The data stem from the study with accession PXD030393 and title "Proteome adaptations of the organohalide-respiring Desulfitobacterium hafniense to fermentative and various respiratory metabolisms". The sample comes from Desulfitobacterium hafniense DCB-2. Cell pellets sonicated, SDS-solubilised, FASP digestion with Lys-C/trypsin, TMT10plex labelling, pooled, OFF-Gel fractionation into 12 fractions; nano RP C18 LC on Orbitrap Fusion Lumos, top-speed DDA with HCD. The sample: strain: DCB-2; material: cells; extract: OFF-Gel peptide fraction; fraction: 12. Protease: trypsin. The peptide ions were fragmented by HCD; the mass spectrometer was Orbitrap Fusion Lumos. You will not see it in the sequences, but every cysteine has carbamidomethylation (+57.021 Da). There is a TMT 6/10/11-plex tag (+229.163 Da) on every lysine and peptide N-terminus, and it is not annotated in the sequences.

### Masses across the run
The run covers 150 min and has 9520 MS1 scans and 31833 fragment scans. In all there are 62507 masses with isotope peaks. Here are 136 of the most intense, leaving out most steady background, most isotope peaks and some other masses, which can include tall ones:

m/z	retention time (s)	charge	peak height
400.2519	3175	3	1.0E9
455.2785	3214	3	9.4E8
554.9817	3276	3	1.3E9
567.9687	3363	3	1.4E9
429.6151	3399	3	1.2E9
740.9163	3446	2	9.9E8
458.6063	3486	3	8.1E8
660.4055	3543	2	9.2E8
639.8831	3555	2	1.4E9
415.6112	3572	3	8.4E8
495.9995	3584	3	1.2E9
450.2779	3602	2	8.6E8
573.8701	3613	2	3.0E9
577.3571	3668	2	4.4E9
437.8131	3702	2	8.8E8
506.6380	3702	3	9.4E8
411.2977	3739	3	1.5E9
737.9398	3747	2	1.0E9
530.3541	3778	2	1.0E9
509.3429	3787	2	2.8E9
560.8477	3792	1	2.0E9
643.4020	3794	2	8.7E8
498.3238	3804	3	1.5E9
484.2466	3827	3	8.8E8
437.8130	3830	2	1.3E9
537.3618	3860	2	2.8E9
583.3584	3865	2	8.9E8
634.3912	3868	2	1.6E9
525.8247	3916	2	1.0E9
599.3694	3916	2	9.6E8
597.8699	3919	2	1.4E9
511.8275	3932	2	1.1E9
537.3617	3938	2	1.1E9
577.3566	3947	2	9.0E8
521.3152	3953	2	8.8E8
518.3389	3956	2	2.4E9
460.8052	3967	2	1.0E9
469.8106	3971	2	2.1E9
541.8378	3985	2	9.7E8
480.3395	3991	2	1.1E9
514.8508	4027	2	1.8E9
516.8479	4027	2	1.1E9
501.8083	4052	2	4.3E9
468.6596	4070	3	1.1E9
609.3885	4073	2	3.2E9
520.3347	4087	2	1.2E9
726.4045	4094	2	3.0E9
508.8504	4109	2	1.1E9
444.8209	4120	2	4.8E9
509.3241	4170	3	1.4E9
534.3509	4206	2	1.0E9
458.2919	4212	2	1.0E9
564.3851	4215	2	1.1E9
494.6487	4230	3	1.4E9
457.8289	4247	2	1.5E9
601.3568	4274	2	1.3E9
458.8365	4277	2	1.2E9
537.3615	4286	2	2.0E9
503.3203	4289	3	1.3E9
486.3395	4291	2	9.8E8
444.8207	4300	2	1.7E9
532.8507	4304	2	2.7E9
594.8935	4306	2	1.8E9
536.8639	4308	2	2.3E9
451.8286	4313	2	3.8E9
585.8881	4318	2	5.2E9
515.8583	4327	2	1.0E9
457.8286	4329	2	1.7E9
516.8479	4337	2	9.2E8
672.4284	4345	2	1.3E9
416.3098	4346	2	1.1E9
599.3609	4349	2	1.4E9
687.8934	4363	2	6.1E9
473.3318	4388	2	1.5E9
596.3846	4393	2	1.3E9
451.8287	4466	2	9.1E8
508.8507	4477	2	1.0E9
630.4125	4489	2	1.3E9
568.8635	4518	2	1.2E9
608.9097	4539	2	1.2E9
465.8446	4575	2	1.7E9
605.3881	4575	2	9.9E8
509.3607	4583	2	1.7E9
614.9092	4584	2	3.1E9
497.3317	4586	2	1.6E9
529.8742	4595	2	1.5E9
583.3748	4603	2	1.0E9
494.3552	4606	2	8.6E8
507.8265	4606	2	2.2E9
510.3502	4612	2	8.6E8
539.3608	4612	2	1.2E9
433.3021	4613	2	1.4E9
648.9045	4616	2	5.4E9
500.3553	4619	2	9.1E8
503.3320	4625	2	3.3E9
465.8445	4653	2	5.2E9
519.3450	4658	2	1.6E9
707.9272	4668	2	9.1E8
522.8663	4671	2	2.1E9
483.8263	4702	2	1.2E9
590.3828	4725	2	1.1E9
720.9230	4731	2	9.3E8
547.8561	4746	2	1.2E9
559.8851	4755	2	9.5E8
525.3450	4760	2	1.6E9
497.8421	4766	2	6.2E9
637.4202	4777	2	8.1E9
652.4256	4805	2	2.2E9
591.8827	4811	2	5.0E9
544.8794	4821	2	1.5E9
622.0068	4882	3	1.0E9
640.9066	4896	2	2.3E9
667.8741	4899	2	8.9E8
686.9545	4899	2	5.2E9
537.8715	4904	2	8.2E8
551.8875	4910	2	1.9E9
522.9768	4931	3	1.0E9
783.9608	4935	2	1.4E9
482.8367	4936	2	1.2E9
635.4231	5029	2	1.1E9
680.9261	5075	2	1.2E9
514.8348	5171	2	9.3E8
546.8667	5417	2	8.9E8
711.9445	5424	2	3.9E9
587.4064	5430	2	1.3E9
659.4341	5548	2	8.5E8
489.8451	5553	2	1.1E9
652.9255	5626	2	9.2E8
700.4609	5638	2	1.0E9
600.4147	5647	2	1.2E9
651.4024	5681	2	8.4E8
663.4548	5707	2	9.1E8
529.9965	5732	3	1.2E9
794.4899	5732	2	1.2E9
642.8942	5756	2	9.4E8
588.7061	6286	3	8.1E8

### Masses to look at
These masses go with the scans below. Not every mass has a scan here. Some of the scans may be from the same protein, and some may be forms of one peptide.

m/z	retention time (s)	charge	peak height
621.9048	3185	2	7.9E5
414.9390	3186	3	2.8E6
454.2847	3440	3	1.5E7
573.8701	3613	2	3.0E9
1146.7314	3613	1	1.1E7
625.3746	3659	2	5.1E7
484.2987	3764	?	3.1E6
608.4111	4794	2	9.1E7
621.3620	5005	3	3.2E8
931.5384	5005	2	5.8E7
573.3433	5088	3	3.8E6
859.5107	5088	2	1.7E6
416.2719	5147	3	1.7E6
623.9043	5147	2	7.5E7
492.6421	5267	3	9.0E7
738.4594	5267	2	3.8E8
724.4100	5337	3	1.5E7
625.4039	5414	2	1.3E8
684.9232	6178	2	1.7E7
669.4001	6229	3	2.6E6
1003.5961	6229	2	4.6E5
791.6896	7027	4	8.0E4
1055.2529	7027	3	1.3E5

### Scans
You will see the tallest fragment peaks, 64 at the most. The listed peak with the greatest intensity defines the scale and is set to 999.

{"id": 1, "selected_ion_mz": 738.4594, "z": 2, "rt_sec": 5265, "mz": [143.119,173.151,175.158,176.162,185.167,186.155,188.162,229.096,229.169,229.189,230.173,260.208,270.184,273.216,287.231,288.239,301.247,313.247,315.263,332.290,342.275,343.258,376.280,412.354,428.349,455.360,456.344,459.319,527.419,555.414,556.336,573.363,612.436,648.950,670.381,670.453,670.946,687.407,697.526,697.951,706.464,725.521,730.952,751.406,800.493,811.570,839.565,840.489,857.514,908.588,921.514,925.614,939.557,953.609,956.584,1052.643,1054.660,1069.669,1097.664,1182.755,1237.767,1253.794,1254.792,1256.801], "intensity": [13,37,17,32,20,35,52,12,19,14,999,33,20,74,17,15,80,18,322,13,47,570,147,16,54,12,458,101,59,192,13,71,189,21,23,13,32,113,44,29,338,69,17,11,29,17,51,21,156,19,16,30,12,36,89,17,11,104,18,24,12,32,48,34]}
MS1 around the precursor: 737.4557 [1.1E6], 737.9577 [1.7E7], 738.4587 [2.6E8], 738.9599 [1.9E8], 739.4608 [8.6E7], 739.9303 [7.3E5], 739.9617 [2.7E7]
Peak annotations: 229.096 is NN internal; 230.173 is intact tag; 270.184 is LVG internal; 315.263 is a1; 343.258 is b1; 376.280 is y1; 428.349 is a2; 456.344 is b2; 459.319 is y2-CH4SO; 527.419 is a3; 555.414 is b3; 573.363 is y3-CH4SO; 612.436 is b4; 687.407 is y4-CH4SO; 697.526 is a5; 706.464 is precursor-CH4SO++; 725.521 is b5; 751.406 is y4; 800.493 is y5-CH4SO; 811.570 is a6; 839.565 is b6; 857.514 is y6-CH4SO; 921.514 is y6; 925.614 is a7; 953.609 is b7; 956.584 is y7-CH4SO; 1069.669 is y8-CH4SO
Peptide candidates:
1) ILVGINNM(ox)K (confidence 0.99)
From: Flagellin (Dhaf_4189, B8FTV4)

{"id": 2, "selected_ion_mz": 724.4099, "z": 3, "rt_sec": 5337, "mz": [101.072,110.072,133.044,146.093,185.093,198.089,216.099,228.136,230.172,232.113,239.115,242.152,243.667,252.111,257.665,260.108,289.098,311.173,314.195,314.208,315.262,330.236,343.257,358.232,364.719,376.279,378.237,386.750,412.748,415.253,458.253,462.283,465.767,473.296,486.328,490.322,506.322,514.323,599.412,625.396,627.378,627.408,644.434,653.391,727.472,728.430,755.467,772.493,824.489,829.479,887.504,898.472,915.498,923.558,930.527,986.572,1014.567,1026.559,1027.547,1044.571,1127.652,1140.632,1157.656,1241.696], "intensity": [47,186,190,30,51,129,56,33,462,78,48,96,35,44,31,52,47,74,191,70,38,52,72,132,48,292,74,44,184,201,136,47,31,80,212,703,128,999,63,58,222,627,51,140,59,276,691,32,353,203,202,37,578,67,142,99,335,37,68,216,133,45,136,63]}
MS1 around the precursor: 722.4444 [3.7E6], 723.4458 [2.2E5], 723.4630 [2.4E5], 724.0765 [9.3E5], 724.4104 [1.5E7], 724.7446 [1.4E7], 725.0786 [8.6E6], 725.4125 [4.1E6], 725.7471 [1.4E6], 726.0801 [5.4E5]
Peak annotations: 101.072 is Imm-Q; 110.072 is Imm-H; 133.044 is Imm-C(cam); 198.089 is NT-H2O internal; 216.099 is NT internal; 228.136 is LN internal; 230.172 is intact tag; 232.113 is CV-CO internal; 239.115 is TH internal; 242.152 is IQ internal; 252.111 is HN internal; 260.108 is CV internal; 289.098 is QC internal; 314.195 is y3++; 330.236 is a1; 358.232 is b1; 364.719 is y4++; 376.279 is y1; 415.253 is b2; 465.767 is y6++; 473.296 is y2-NH3; 486.328 is a3; 490.322 is y2; 514.323 is b3; 599.412 is a4; 627.378 is y3; 627.408 is b4; 727.472 is a5; 728.430 is y4; 755.467 is b5; 829.479 is y5; 887.504 is a6; 898.472 is b14++; 915.498 is b6; 930.527 is y6; 986.572 is a7; 1014.567 is b7; 1026.559 is y7-H2O; 1027.547 is y7-NH3; 1044.571 is y7; 1127.652 is b8; 1140.632 is y8-NH3; 1157.656 is y8; 1241.696 is b9
Peptide candidates:
1) QGVIQCVLNTTTHNK (confidence 0.99)
From: Carbamoyl phosphate synthase large chain (carB, B8FT10)

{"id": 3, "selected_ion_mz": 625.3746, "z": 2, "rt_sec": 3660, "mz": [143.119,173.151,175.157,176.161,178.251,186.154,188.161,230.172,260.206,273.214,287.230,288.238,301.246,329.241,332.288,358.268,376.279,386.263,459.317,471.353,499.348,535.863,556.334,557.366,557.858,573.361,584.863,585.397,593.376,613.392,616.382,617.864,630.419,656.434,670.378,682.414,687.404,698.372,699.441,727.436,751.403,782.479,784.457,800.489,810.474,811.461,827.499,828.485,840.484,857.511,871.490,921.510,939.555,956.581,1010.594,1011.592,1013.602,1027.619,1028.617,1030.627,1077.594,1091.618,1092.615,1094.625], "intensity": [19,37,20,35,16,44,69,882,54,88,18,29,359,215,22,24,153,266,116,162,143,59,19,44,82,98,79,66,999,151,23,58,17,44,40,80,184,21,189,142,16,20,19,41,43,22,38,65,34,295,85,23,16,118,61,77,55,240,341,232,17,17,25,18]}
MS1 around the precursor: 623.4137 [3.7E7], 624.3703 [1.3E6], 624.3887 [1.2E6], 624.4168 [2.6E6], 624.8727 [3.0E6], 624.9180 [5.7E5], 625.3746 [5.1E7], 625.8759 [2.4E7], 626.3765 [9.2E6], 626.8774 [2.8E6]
Against scan 1, the neutral mass is about 226.17 Da lighter. The peaks in common include scan 1's y1, y4 and y6. Moved by the same mass: scan 1's b3 to 329.241 (b1 here), b4 to 386.263 (b2 here), b5 to 499.348 (b3 here), b6 to 613.392 (b4 here), b7 to 727.436 (b5 here).
Peak annotations: 230.172 is intact tag; 301.246 is a1; 329.241 is b1; 358.268 is a2; 376.279 is y1; 386.263 is b2; 459.317 is y2-CH4SO; 471.353 is a3; 499.348 is b3; 573.361 is y3-CH4SO; 585.397 is a4; 593.376 is precursor-CH4SO++; 613.392 is b4; 687.404 is y4-CH4SO; 699.441 is a5; 727.436 is b5; 751.403 is y4; 800.489 is y5-CH4SO; 810.474 is b6-CH4SO; 857.511 is y6-CH4SO; 921.510 is y6
Peptide candidates:
1) VGINNM(ox)K (confidence 0.99)
From: Flagellin (Dhaf_4189, B8FTV4)

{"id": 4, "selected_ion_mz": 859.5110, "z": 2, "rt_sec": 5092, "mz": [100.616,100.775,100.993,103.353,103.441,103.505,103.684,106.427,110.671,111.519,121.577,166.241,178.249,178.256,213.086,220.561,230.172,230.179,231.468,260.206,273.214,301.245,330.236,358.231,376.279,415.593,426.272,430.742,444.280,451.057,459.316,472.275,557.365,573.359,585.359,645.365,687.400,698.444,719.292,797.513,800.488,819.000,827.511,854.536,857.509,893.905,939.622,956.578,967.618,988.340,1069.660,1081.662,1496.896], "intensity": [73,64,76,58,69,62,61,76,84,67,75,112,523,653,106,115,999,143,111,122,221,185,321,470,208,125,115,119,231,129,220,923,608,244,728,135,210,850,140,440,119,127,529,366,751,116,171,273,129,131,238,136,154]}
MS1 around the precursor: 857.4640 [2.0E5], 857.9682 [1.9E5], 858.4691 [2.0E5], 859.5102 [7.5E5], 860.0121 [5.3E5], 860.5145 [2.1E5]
Relative to scan 1, this peptide measures about 242.10 Da heavier. The peaks in common include scan 1's y1. Moved by the same mass: that scan's b1 to 585.359 (b3 here), b2 to 698.444 (b4 here), b3 to 797.513 (b5 here), b4 to 854.536 (b6 here), b5 to 967.618 (b7 here).
Peak annotations: 230.172 is intact tag; 330.236 is a1; 358.231 is b1; 376.279 is y1; 444.280 is a2; 459.316 is y2-CH4SO; 472.275 is b2; 557.365 is a3; 573.359 is y3-CH4SO; 585.359 is b3; 687.400 is y4-CH4SO; 698.444 is b4; 797.513 is b5; 800.488 is y5-CH4SO; 827.511 is precursor-CH4SO++; 854.536 is b6; 857.509 is y6-CH4SO; 939.622 is a7; 956.578 is y7-CH4SO; 967.618 is b7; 1069.660 is y8-CH4SO; 1081.662 is b8
Peptide candidates:
1) QNILVGINNM(ox)K (confidence 0.99)
From: Flagellin (Dhaf_4189, B8FTV4)

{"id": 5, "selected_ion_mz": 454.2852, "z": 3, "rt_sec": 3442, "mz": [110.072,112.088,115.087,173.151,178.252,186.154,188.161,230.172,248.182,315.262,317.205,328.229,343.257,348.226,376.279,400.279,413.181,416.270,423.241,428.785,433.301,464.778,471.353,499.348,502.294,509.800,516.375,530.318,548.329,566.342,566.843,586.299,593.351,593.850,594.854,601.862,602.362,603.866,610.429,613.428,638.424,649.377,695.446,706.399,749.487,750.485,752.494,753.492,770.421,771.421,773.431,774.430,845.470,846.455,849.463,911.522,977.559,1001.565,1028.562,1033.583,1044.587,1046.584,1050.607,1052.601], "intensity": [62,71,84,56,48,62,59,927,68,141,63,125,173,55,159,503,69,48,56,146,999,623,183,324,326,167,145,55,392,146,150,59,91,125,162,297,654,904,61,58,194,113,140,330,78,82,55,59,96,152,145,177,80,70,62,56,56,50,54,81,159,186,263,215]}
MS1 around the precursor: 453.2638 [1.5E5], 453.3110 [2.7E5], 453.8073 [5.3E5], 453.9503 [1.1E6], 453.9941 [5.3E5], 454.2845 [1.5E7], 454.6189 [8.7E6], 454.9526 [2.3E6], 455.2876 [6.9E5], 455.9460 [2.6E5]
Peak annotations: 112.088 is Imm-R-NH3; 230.172 is intact tag; 315.262 is a1; 328.229 is b4++; 343.257 is b1; 348.226 is b5-NH3++; 376.279 is y1; 400.279 is b2; 416.270 is y2-NH3; 423.241 is y6-NH3++; 433.301 is y2; 464.778 is b7++; 471.353 is a3; 499.348 is b3; 509.800 is y8++; 530.318 is y3-H2O; 548.329 is y3; 638.424 is b4-NH3; 649.377 is y4; 695.446 is b5-NH3; 706.399 is y5; 845.470 is y6-NH3; 911.522 is b7-NH3; 1001.565 is y8-NH3
Peptide candidates:
1) IGVRGTDGK (confidence 0.99)
From: Flagellin (Dhaf_4189, B8FTV4)

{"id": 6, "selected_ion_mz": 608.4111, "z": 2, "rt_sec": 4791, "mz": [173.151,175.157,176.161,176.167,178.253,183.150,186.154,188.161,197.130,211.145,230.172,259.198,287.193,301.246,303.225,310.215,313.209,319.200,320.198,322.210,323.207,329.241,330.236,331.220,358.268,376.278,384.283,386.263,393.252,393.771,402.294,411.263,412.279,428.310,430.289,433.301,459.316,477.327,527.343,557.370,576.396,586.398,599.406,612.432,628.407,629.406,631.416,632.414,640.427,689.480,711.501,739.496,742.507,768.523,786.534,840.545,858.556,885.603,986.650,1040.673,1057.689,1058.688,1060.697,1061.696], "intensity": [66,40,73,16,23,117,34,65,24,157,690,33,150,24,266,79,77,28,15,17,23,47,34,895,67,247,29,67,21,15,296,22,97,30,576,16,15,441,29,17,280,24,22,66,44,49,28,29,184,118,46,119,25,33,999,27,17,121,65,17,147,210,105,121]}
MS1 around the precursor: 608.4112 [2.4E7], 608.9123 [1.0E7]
Peak annotations: 183.150 is PI-CO internal; 197.130 is VP internal; 211.145 is PI internal; 230.172 is intact tag; 303.225 is a1; 310.215 is VPI internal; 331.220 is b1; 358.268 is y1-H2O; 376.278 is y1; 393.771 is y5++; 402.294 is a2; 411.263 is PILS internal; 412.279 is b2-H2O; 430.289 is b2; 527.343 is b3; 576.396 is y3; 599.406 is precursor-H2O++; 612.432 is a4; 640.427 is b4; 689.480 is y4; 768.523 is y5-H2O; 786.534 is y5; 840.545 is b6; 885.603 is y6
Peptide candidates:
1) TVPILSK (confidence 0.90)
From: a variant or close relative of Carbamoyl phosphate synthase large chain (carB, B8FT10)

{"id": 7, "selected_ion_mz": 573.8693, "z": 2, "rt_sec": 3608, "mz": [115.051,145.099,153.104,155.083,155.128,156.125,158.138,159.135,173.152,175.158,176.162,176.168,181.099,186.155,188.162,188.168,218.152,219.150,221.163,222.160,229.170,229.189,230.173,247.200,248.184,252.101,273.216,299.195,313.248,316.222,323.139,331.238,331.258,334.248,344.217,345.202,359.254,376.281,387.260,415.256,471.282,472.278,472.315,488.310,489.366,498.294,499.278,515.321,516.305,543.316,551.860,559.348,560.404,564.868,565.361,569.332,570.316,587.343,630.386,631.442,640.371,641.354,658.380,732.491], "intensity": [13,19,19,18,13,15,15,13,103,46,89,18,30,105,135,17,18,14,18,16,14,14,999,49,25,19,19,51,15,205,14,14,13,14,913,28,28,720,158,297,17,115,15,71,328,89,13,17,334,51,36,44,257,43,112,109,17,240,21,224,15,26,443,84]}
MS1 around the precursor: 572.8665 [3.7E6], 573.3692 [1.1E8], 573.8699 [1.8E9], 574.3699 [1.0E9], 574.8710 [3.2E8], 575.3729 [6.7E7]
Peak annotations: 230.173 is intact tag; 316.222 is y4++; 344.217 is b1; 359.254 is y1-NH3; 376.281 is y1; 387.260 is a2; 415.256 is b2; 488.310 is a3; 489.366 is y2; 498.294 is b3-H2O; 499.278 is b3-NH3; 516.305 is b3; 559.348 is a4; 560.404 is y3; 564.868 is precursor-H2O++; 565.361 is precursor-NH3++; 569.332 is b4-H2O; 570.316 is b4-NH3; 587.343 is b4; 630.386 is a5; 631.442 is y4; 640.371 is b5-H2O; 641.354 is b5-NH3; 658.380 is b5; 732.491 is y5
Peptide candidates:
1) NATAAIK (confidence 0.99)
From: Flagellin (Dhaf_4189, B8FTV4)

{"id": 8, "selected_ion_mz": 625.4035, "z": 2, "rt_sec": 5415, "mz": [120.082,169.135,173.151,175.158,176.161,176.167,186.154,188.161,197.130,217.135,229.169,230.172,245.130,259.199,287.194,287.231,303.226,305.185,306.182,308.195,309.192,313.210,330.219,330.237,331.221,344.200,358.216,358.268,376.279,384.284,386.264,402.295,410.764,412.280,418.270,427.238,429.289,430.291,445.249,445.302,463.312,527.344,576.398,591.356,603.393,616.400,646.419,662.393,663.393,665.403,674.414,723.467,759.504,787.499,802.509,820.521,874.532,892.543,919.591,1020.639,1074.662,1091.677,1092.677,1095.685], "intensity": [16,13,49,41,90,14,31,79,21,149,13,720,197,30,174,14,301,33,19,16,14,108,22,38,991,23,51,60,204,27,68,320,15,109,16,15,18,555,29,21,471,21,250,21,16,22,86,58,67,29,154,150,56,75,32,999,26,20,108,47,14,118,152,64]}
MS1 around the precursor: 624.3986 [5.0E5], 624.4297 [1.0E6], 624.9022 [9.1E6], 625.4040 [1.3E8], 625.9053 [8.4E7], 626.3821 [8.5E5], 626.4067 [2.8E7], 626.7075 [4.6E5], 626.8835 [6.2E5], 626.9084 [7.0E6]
Peak annotations: 120.082 is Imm-F; 169.135 is VP-CO internal; 197.130 is VP internal; 217.135 is PF-CO internal; 230.172 is intact tag; 245.130 is PF internal; 303.226 is a1; 331.221 is b1; 344.200 is VPF internal; 358.216 is PFI internal; 358.268 is y1-H2O; 376.279 is y1; 402.295 is a2; 410.764 is y5++; 412.280 is b2-H2O; 430.291 is b2; 445.249 is PFIS internal; 445.302 is y2-H2O; 463.312 is y2; 527.344 is b3; 576.398 is y3; 616.400 is precursor-H2O++; 646.419 is a4; 674.414 is b4; 723.467 is y4; 759.504 is a5; 787.499 is b5; 802.509 is y5-H2O; 820.521 is y5; 874.532 is b6; 919.591 is y6
Peptide candidates:
1) TVPFISK (confidence 0.99)
From: Carbamoyl phosphate synthase large chain (carB, B8FT10)

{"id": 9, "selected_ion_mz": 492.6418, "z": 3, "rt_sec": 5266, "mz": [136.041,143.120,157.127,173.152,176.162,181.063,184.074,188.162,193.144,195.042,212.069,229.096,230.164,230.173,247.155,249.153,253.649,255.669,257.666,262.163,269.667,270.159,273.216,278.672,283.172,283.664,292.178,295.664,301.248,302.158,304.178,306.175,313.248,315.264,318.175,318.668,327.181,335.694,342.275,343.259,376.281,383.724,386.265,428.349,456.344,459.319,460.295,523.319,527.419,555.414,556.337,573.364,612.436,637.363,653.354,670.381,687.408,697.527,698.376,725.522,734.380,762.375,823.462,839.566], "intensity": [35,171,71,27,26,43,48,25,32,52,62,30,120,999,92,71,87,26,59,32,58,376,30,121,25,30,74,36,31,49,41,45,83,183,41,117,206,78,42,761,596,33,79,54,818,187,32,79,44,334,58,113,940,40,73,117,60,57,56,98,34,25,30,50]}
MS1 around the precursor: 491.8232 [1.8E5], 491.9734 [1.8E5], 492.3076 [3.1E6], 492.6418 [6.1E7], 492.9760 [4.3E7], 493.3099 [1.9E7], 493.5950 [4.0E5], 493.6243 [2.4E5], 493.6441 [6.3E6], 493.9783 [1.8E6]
Same neutral mass as scan 1, at another charge and at about the same time. Recurring here: that scan's b1, b2, b3, b4, b5, b6 and y1.
Peak annotations: 229.096 is NN internal; 230.164 is y2-CH4SO++; 230.173 is intact tag; 253.649 is y2-NH3++; 262.163 is y2++; 315.264 is a1; 343.259 is b1; 376.281 is y1; 428.349 is a2; 456.344 is b2; 459.319 is y2-CH4SO; 523.319 is y2; 527.419 is a3; 555.414 is b3; 573.364 is y3-CH4SO; 612.436 is b4; 637.363 is y3; 687.408 is y4-CH4SO; 697.527 is a5; 725.522 is b5; 734.380 is y4-NH3; 839.566 is b6
Peptide candidates:
1) ILVGINNM(ox)K (confidence 0.99)
From: Flagellin (Dhaf_4189, B8FTV4)

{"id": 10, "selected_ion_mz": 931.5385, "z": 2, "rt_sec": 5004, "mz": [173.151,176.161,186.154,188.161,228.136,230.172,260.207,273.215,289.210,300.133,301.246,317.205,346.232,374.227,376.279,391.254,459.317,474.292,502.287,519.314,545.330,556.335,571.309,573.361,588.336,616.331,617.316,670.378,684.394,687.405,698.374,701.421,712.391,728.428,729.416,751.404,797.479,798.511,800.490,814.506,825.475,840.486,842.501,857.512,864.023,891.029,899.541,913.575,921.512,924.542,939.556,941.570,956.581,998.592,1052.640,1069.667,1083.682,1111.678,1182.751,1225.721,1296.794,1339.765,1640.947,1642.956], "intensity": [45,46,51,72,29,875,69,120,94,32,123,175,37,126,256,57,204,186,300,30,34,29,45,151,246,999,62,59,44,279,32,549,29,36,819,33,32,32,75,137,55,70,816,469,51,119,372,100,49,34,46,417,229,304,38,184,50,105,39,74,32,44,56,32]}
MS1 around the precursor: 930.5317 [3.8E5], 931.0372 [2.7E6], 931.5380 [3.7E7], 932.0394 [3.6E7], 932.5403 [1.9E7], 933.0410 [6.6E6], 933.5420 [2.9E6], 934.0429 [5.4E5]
Compared with scan 4, this peptide measures about 144.06 Da heavier. The peaks in common include scan 4's y1. Moved by the same mass: that scan's b1 to 502.287 (b3 here), b2 to 616.331 (b4 here), b3 to 729.416 (b5 here), b4 to 842.501 (b6 here), b5 to 941.570 (b7 here).
Peak annotations: 228.136 is NI internal; 230.172 is intact tag; 289.210 is a1; 300.133 is GQN internal; 317.205 is b1; 346.232 is a2; 374.227 is b2; 376.279 is y1; 459.317 is y2-CH4SO; 474.292 is a3; 502.287 is b3; 573.361 is y3-CH4SO; 588.336 is a4; 616.331 is b4; 687.405 is y4-CH4SO; 701.421 is a5; 712.391 is b5-NH3; 729.416 is b5; 751.404 is y4; 800.490 is y5-CH4SO; 814.506 is a6; 825.475 is b6-NH3; 842.501 is b6; 857.512 is y6-CH4SO; 899.541 is precursor-CH4SO++; 913.575 is a7; 921.512 is y6; 924.542 is b7-NH3; 941.570 is b7; 956.581 is y7-CH4SO; 998.592 is b8; 1069.667 is y8-CH4SO; 1083.682 is a9; 1111.678 is b9; 1182.751 is y9-CH4SO; 1225.721 is b10; 1296.794 is y10-CH4SO; 1339.765 is b11
Peptide candidates:
1) SGQNILVGINNM(ox)K (confidence 0.99)
From: Flagellin (Dhaf_4189, B8FTV4)

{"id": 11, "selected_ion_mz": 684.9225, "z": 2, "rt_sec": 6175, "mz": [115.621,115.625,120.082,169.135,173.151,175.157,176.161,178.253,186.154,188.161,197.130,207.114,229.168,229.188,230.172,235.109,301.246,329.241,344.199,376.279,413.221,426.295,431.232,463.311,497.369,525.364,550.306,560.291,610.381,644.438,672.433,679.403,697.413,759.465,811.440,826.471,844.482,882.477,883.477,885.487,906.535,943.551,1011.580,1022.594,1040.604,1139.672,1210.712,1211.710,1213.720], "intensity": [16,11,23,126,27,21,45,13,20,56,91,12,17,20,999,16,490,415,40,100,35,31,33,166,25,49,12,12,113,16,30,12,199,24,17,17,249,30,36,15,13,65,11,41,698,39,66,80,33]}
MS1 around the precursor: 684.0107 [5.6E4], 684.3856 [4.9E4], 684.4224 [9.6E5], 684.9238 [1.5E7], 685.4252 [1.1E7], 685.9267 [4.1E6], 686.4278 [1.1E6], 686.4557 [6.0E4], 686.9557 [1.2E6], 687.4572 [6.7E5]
Peak annotations: 120.082 is Imm-F; 169.135 is PV-CO internal; 197.130 is PV internal; 207.114 is FS-CO internal; 230.172 is intact tag; 235.109 is FS internal; 301.246 is a1; 329.241 is b1; 344.199 is PVF internal; 376.279 is y1; 426.295 is b2; 431.232 is PVFS internal; 463.311 is y2; 497.369 is a3; 525.364 is b3; 610.381 is y3; 644.438 is a4; 672.433 is b4; 679.403 is y4-H2O; 697.413 is y4; 759.465 is b5; 826.471 is y5-H2O; 844.482 is y5; 906.535 is b6; 943.551 is y6; 1022.594 is y7-H2O; 1040.604 is y7
Peptide candidates:
1) VPVFSFSK (confidence 0.99)
From: Carbamoyl phosphate synthase large chain (carB, B8FT10)

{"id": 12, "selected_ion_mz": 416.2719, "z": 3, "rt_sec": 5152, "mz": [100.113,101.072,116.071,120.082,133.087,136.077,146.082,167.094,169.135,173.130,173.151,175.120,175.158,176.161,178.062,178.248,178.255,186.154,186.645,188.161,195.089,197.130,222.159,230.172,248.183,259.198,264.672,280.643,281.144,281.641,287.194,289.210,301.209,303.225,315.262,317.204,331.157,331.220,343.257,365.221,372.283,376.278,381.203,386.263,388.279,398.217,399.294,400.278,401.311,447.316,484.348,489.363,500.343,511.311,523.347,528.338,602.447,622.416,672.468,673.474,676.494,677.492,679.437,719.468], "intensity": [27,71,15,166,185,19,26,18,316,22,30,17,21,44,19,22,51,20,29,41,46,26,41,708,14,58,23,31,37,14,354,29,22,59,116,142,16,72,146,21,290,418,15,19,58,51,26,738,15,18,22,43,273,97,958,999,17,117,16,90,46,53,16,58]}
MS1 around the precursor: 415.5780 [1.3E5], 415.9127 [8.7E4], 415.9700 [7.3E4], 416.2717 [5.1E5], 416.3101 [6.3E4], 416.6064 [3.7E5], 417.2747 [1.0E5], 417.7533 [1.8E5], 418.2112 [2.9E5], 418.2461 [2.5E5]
Peak annotations: 101.072 is Imm-Q; 120.082 is Imm-F; 169.135 is PV-CO internal; 197.130 is PV internal; 230.172 is intact tag; 259.198 is a1; 287.194 is b1; 372.283 is a2; 376.278 is y1; 400.278 is b2; 500.343 is a3; 511.311 is b3-NH3; 523.347 is y2; 528.338 is b3; 622.416 is y3; 719.468 is y4
Peptide candidates:
1) GLQPVFK (confidence 0.99)
From: Carbamoyl phosphate synthase large chain (carB, B8FT10)

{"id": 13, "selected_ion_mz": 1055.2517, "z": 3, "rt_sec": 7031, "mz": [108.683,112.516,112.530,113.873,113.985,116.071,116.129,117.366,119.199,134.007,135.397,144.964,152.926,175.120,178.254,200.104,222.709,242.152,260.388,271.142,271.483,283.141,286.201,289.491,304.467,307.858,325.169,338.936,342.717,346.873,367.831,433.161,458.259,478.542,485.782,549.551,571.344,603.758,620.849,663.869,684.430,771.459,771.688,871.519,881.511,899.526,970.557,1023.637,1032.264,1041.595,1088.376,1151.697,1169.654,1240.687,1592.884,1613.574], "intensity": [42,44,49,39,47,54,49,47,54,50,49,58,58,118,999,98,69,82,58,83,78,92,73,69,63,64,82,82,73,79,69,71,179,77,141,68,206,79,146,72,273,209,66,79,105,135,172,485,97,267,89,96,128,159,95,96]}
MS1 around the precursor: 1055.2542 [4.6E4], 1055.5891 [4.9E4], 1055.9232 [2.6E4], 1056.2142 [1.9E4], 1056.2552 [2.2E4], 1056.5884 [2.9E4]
Peak annotations: 175.120 is y1; 200.104 is QA internal; 242.152 is LQ internal; 271.142 is QAA internal; 283.141 is PQG internal; 458.259 is b2; 571.344 is b3; 684.430 is b4; 771.459 is b5; 871.519 is a6; 881.511 is b6-H2O; 899.526 is b6; 970.557 is b7; 1023.637 is y9; 1041.595 is b8; 1151.697 is y10; 1169.654 is b9; 1240.687 is b10; 1592.884 is y14
Peptide candidates:
1) NNILSQAAQAM(ox)LAQANQQPQGVLQLLR (confidence 0.99)
From: Flagellin (Dhaf_4189, B8FTV4)

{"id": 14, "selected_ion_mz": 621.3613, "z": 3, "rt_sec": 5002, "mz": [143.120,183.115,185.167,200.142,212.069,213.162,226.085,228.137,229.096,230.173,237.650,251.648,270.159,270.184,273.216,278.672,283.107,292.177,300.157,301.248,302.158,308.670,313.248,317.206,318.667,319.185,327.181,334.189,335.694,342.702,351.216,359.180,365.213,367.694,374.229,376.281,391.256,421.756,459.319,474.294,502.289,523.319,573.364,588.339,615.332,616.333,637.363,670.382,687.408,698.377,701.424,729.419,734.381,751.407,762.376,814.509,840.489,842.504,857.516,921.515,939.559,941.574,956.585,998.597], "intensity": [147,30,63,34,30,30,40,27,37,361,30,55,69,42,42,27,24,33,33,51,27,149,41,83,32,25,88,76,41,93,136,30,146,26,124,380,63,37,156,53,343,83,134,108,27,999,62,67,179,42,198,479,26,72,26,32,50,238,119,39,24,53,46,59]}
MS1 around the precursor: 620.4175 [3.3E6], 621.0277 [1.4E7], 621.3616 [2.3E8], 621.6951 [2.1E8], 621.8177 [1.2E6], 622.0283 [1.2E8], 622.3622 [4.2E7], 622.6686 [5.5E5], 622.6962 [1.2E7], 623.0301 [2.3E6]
Same neutral mass as scan 10, in a different charge state and at about the same time. Shared peaks include that scan's b4, b5, b6, b7, b8, y1, y4 and y6.
Peak annotations: 185.167 is LV-CO internal; 200.142 is NI-CO internal; 213.162 is LV internal; 228.137 is NI internal; 229.096 is NN internal; 230.173 is intact tag; 270.184 is LVG internal; 317.206 is b1; 319.185 is y3++; 367.694 is y4-NH3++; 374.229 is b2; 376.281 is y1; 459.319 is y2-CH4SO; 474.294 is a3; 502.289 is b3; 523.319 is y2; 573.364 is y3-CH4SO; 588.339 is a4; 616.333 is b4; 637.363 is y3; 687.408 is y4-CH4SO; 701.424 is a5; 729.419 is b5; 734.381 is y4-NH3; 751.407 is y4; 814.509 is a6; 842.504 is b6; 857.516 is y6-CH4SO; 921.515 is y6; 941.574 is b7; 956.585 is y7-CH4SO; 998.597 is b8
Peptide candidates:
1) SGQNILVGINNM(ox)K (confidence 0.99)
From: Flagellin (Dhaf_4189, B8FTV4)

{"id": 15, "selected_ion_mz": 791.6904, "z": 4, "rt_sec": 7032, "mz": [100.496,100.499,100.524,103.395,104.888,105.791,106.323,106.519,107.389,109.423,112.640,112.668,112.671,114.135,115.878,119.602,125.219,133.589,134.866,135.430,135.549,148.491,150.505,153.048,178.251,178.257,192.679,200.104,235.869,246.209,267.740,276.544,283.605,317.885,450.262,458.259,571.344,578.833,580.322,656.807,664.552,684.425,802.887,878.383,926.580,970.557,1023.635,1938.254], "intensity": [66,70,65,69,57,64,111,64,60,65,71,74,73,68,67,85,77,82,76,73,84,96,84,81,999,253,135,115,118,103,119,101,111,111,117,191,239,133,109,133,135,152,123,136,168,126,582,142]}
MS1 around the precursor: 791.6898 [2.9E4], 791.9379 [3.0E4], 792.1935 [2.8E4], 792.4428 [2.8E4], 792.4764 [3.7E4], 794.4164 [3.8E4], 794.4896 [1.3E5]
The same neutral mass as scan 13, at another charge and at about the same time. The peaks in common include that scan's b2, b3, b4, b7 and y9.
Peak annotations: 458.259 is b2; 571.344 is b3; 684.425 is b4; 926.580 is y8; 970.557 is b7; 1023.635 is y9
Peptide candidates:
1) NNILSQAAQAM(ox)LAQANQQPQGVLQLLR (confidence 0.60)
2) something unlisted (confidence 0.40)
From: Flagellin (Dhaf_4189, B8FTV4), if the peptide is right

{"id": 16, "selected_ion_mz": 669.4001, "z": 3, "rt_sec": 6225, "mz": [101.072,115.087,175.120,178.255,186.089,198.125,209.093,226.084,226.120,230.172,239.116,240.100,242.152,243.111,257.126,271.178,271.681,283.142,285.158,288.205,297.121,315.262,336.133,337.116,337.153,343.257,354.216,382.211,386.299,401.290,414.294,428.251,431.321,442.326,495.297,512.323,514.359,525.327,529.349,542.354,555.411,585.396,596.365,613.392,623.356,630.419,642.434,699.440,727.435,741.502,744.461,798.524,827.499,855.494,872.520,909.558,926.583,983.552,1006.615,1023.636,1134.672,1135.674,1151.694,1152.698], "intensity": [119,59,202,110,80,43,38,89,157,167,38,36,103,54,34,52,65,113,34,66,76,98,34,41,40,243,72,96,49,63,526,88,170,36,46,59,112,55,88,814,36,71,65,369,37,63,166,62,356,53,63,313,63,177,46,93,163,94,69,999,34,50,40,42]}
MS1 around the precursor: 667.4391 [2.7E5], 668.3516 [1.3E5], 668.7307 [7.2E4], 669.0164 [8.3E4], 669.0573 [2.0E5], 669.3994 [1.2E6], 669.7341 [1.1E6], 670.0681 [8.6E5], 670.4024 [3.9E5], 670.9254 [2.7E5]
Relative to scan 13, this peptide measures about 1157.55 Da lighter. The peaks in common include scan 13's y1, y9 and y10.
Peak annotations: 101.072 is Imm-Q; 175.120 is y1; 186.089 is AN internal; 198.125 is QP-CO internal; 226.120 is QP internal; 230.172 is intact tag; 242.152 is LQ internal; 243.111 is NQ internal; 257.126 is QQ internal; 271.178 is y2-NH3; 283.142 is PQG internal; 285.158 is QGV internal; 288.205 is y2; 315.262 is a1; 343.257 is b1; 382.211 is PQGV internal; 386.299 is a2; 401.290 is y3; 414.294 is b2; 495.297 is PQGVL internal; 512.323 is y9++; 514.359 is a3; 525.327 is b3-NH3; 529.349 is y4; 542.354 is b3; 585.396 is a4; 596.365 is b4-NH3; 613.392 is b4; 623.356 is PQGVLQ internal; 642.434 is y5; 699.440 is a5; 727.435 is b5; 741.502 is y6; 798.524 is y7; 827.499 is a6; 855.494 is b6; 909.558 is y8-NH3; 926.583 is y8; 983.552 is b7; 1006.615 is y9-NH3; 1023.636 is y9; 1134.672 is y10-NH3; 1151.694 is y10; 1152.698 is y10 13C
Peptide candidates:
1) LAQANQQPQGVLQLLR (confidence 0.99)
From: Flagellin (Dhaf_4189, B8FTV4)

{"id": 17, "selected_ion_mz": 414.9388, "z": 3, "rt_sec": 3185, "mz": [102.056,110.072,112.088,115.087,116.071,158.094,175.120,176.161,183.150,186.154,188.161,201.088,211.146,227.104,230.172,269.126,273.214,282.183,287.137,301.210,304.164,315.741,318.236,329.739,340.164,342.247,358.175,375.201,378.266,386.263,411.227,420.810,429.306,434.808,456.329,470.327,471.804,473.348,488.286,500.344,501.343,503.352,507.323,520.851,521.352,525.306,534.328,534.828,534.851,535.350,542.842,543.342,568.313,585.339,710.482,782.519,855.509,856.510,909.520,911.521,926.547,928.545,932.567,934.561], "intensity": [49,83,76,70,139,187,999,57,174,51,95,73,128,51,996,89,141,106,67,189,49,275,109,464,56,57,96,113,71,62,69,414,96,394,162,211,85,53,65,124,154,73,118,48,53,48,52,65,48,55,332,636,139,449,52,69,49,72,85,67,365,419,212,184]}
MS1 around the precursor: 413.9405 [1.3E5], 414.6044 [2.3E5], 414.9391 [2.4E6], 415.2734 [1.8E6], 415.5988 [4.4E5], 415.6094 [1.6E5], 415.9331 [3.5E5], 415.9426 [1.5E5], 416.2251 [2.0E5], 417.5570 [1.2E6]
Peak annotations: 102.056 is Imm-E; 112.088 is Imm-R-NH3; 158.094 is y1-NH3; 175.120 is y1; 230.172 is intact tag; 273.214 is a1; 282.183 is PLA internal; 287.137 is y2-NH3; 301.210 is b1; 304.164 is y2; 329.739 is b2++; 358.175 is y3-NH3; 375.201 is y3; 378.266 is b3++; 411.227 is PLAE internal; 434.808 is b4++; 470.327 is b5++; 471.804 is y6++; 488.286 is y4; 534.851 is b6++; 535.350 is b6++ 13C; 568.313 is y5-NH3; 585.339 is y5
Peptide candidates:
1) AKPLAER (confidence 0.99)
From: Carbamoyl phosphate synthase large chain (carB, B8FT10)

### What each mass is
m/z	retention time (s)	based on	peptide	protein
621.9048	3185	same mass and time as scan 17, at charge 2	AKPLAER	carB
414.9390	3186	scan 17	AKPLAER	carB
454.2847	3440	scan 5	IGVRGTDGK	Flagellin (B8FTV4)
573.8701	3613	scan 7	NATAAIK	Flagellin (B8FTV4)
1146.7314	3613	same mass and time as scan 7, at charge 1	NATAAIK	Flagellin (B8FTV4)
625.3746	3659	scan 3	VGINNM(ox)K	Flagellin (B8FTV4)
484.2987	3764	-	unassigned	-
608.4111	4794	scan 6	TVPILSK	a variant or close relative of carB
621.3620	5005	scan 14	SGQNILVGINNM(ox)K	Flagellin (B8FTV4)
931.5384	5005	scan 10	SGQNILVGINNM(ox)K	Flagellin (B8FTV4)
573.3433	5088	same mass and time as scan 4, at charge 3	QNILVGINNM(ox)K	Flagellin (B8FTV4)
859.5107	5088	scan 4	QNILVGINNM(ox)K	Flagellin (B8FTV4)
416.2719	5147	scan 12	GLQPVFK	carB
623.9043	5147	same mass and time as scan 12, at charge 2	GLQPVFK	carB
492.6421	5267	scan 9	ILVGINNM(ox)K	Flagellin (B8FTV4)
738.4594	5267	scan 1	ILVGINNM(ox)K	Flagellin (B8FTV4)
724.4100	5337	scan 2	QGVIQCVLNTTTHNK	carB
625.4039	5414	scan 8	TVPFISK	carB
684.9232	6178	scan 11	VPVFSFSK	carB
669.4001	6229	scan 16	LAQANQQPQGVLQLLR	Flagellin (B8FTV4)
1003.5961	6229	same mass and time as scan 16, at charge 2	LAQANQQPQGVLQLLR	Flagellin (B8FTV4)
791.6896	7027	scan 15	NNILSQAAQAM(ox)LAQANQQPQGVLQLLR (uncertain)	Flagellin (B8FTV4), if the peptide is right
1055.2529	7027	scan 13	NNILSQAAQAM(ox)LAQANQQPQGVLQLLR	Flagellin (B8FTV4)

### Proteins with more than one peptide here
- Scans 1, 3, 4, 5, 7, 9, 10, 13, 14 and 16: 8 peptides of Flagellin (Dhaf_4189, B8FTV4). These scans cover residues 261-273, 277-285, 294-300 and 359-385 of its 385 residues. Scan 15 may belong here too.
- Scans 2, 6, 8, 11, 12 and 17: 6 peptides of Carbamoyl phosphate synthase large chain (carB, B8FT10) or of its close relatives.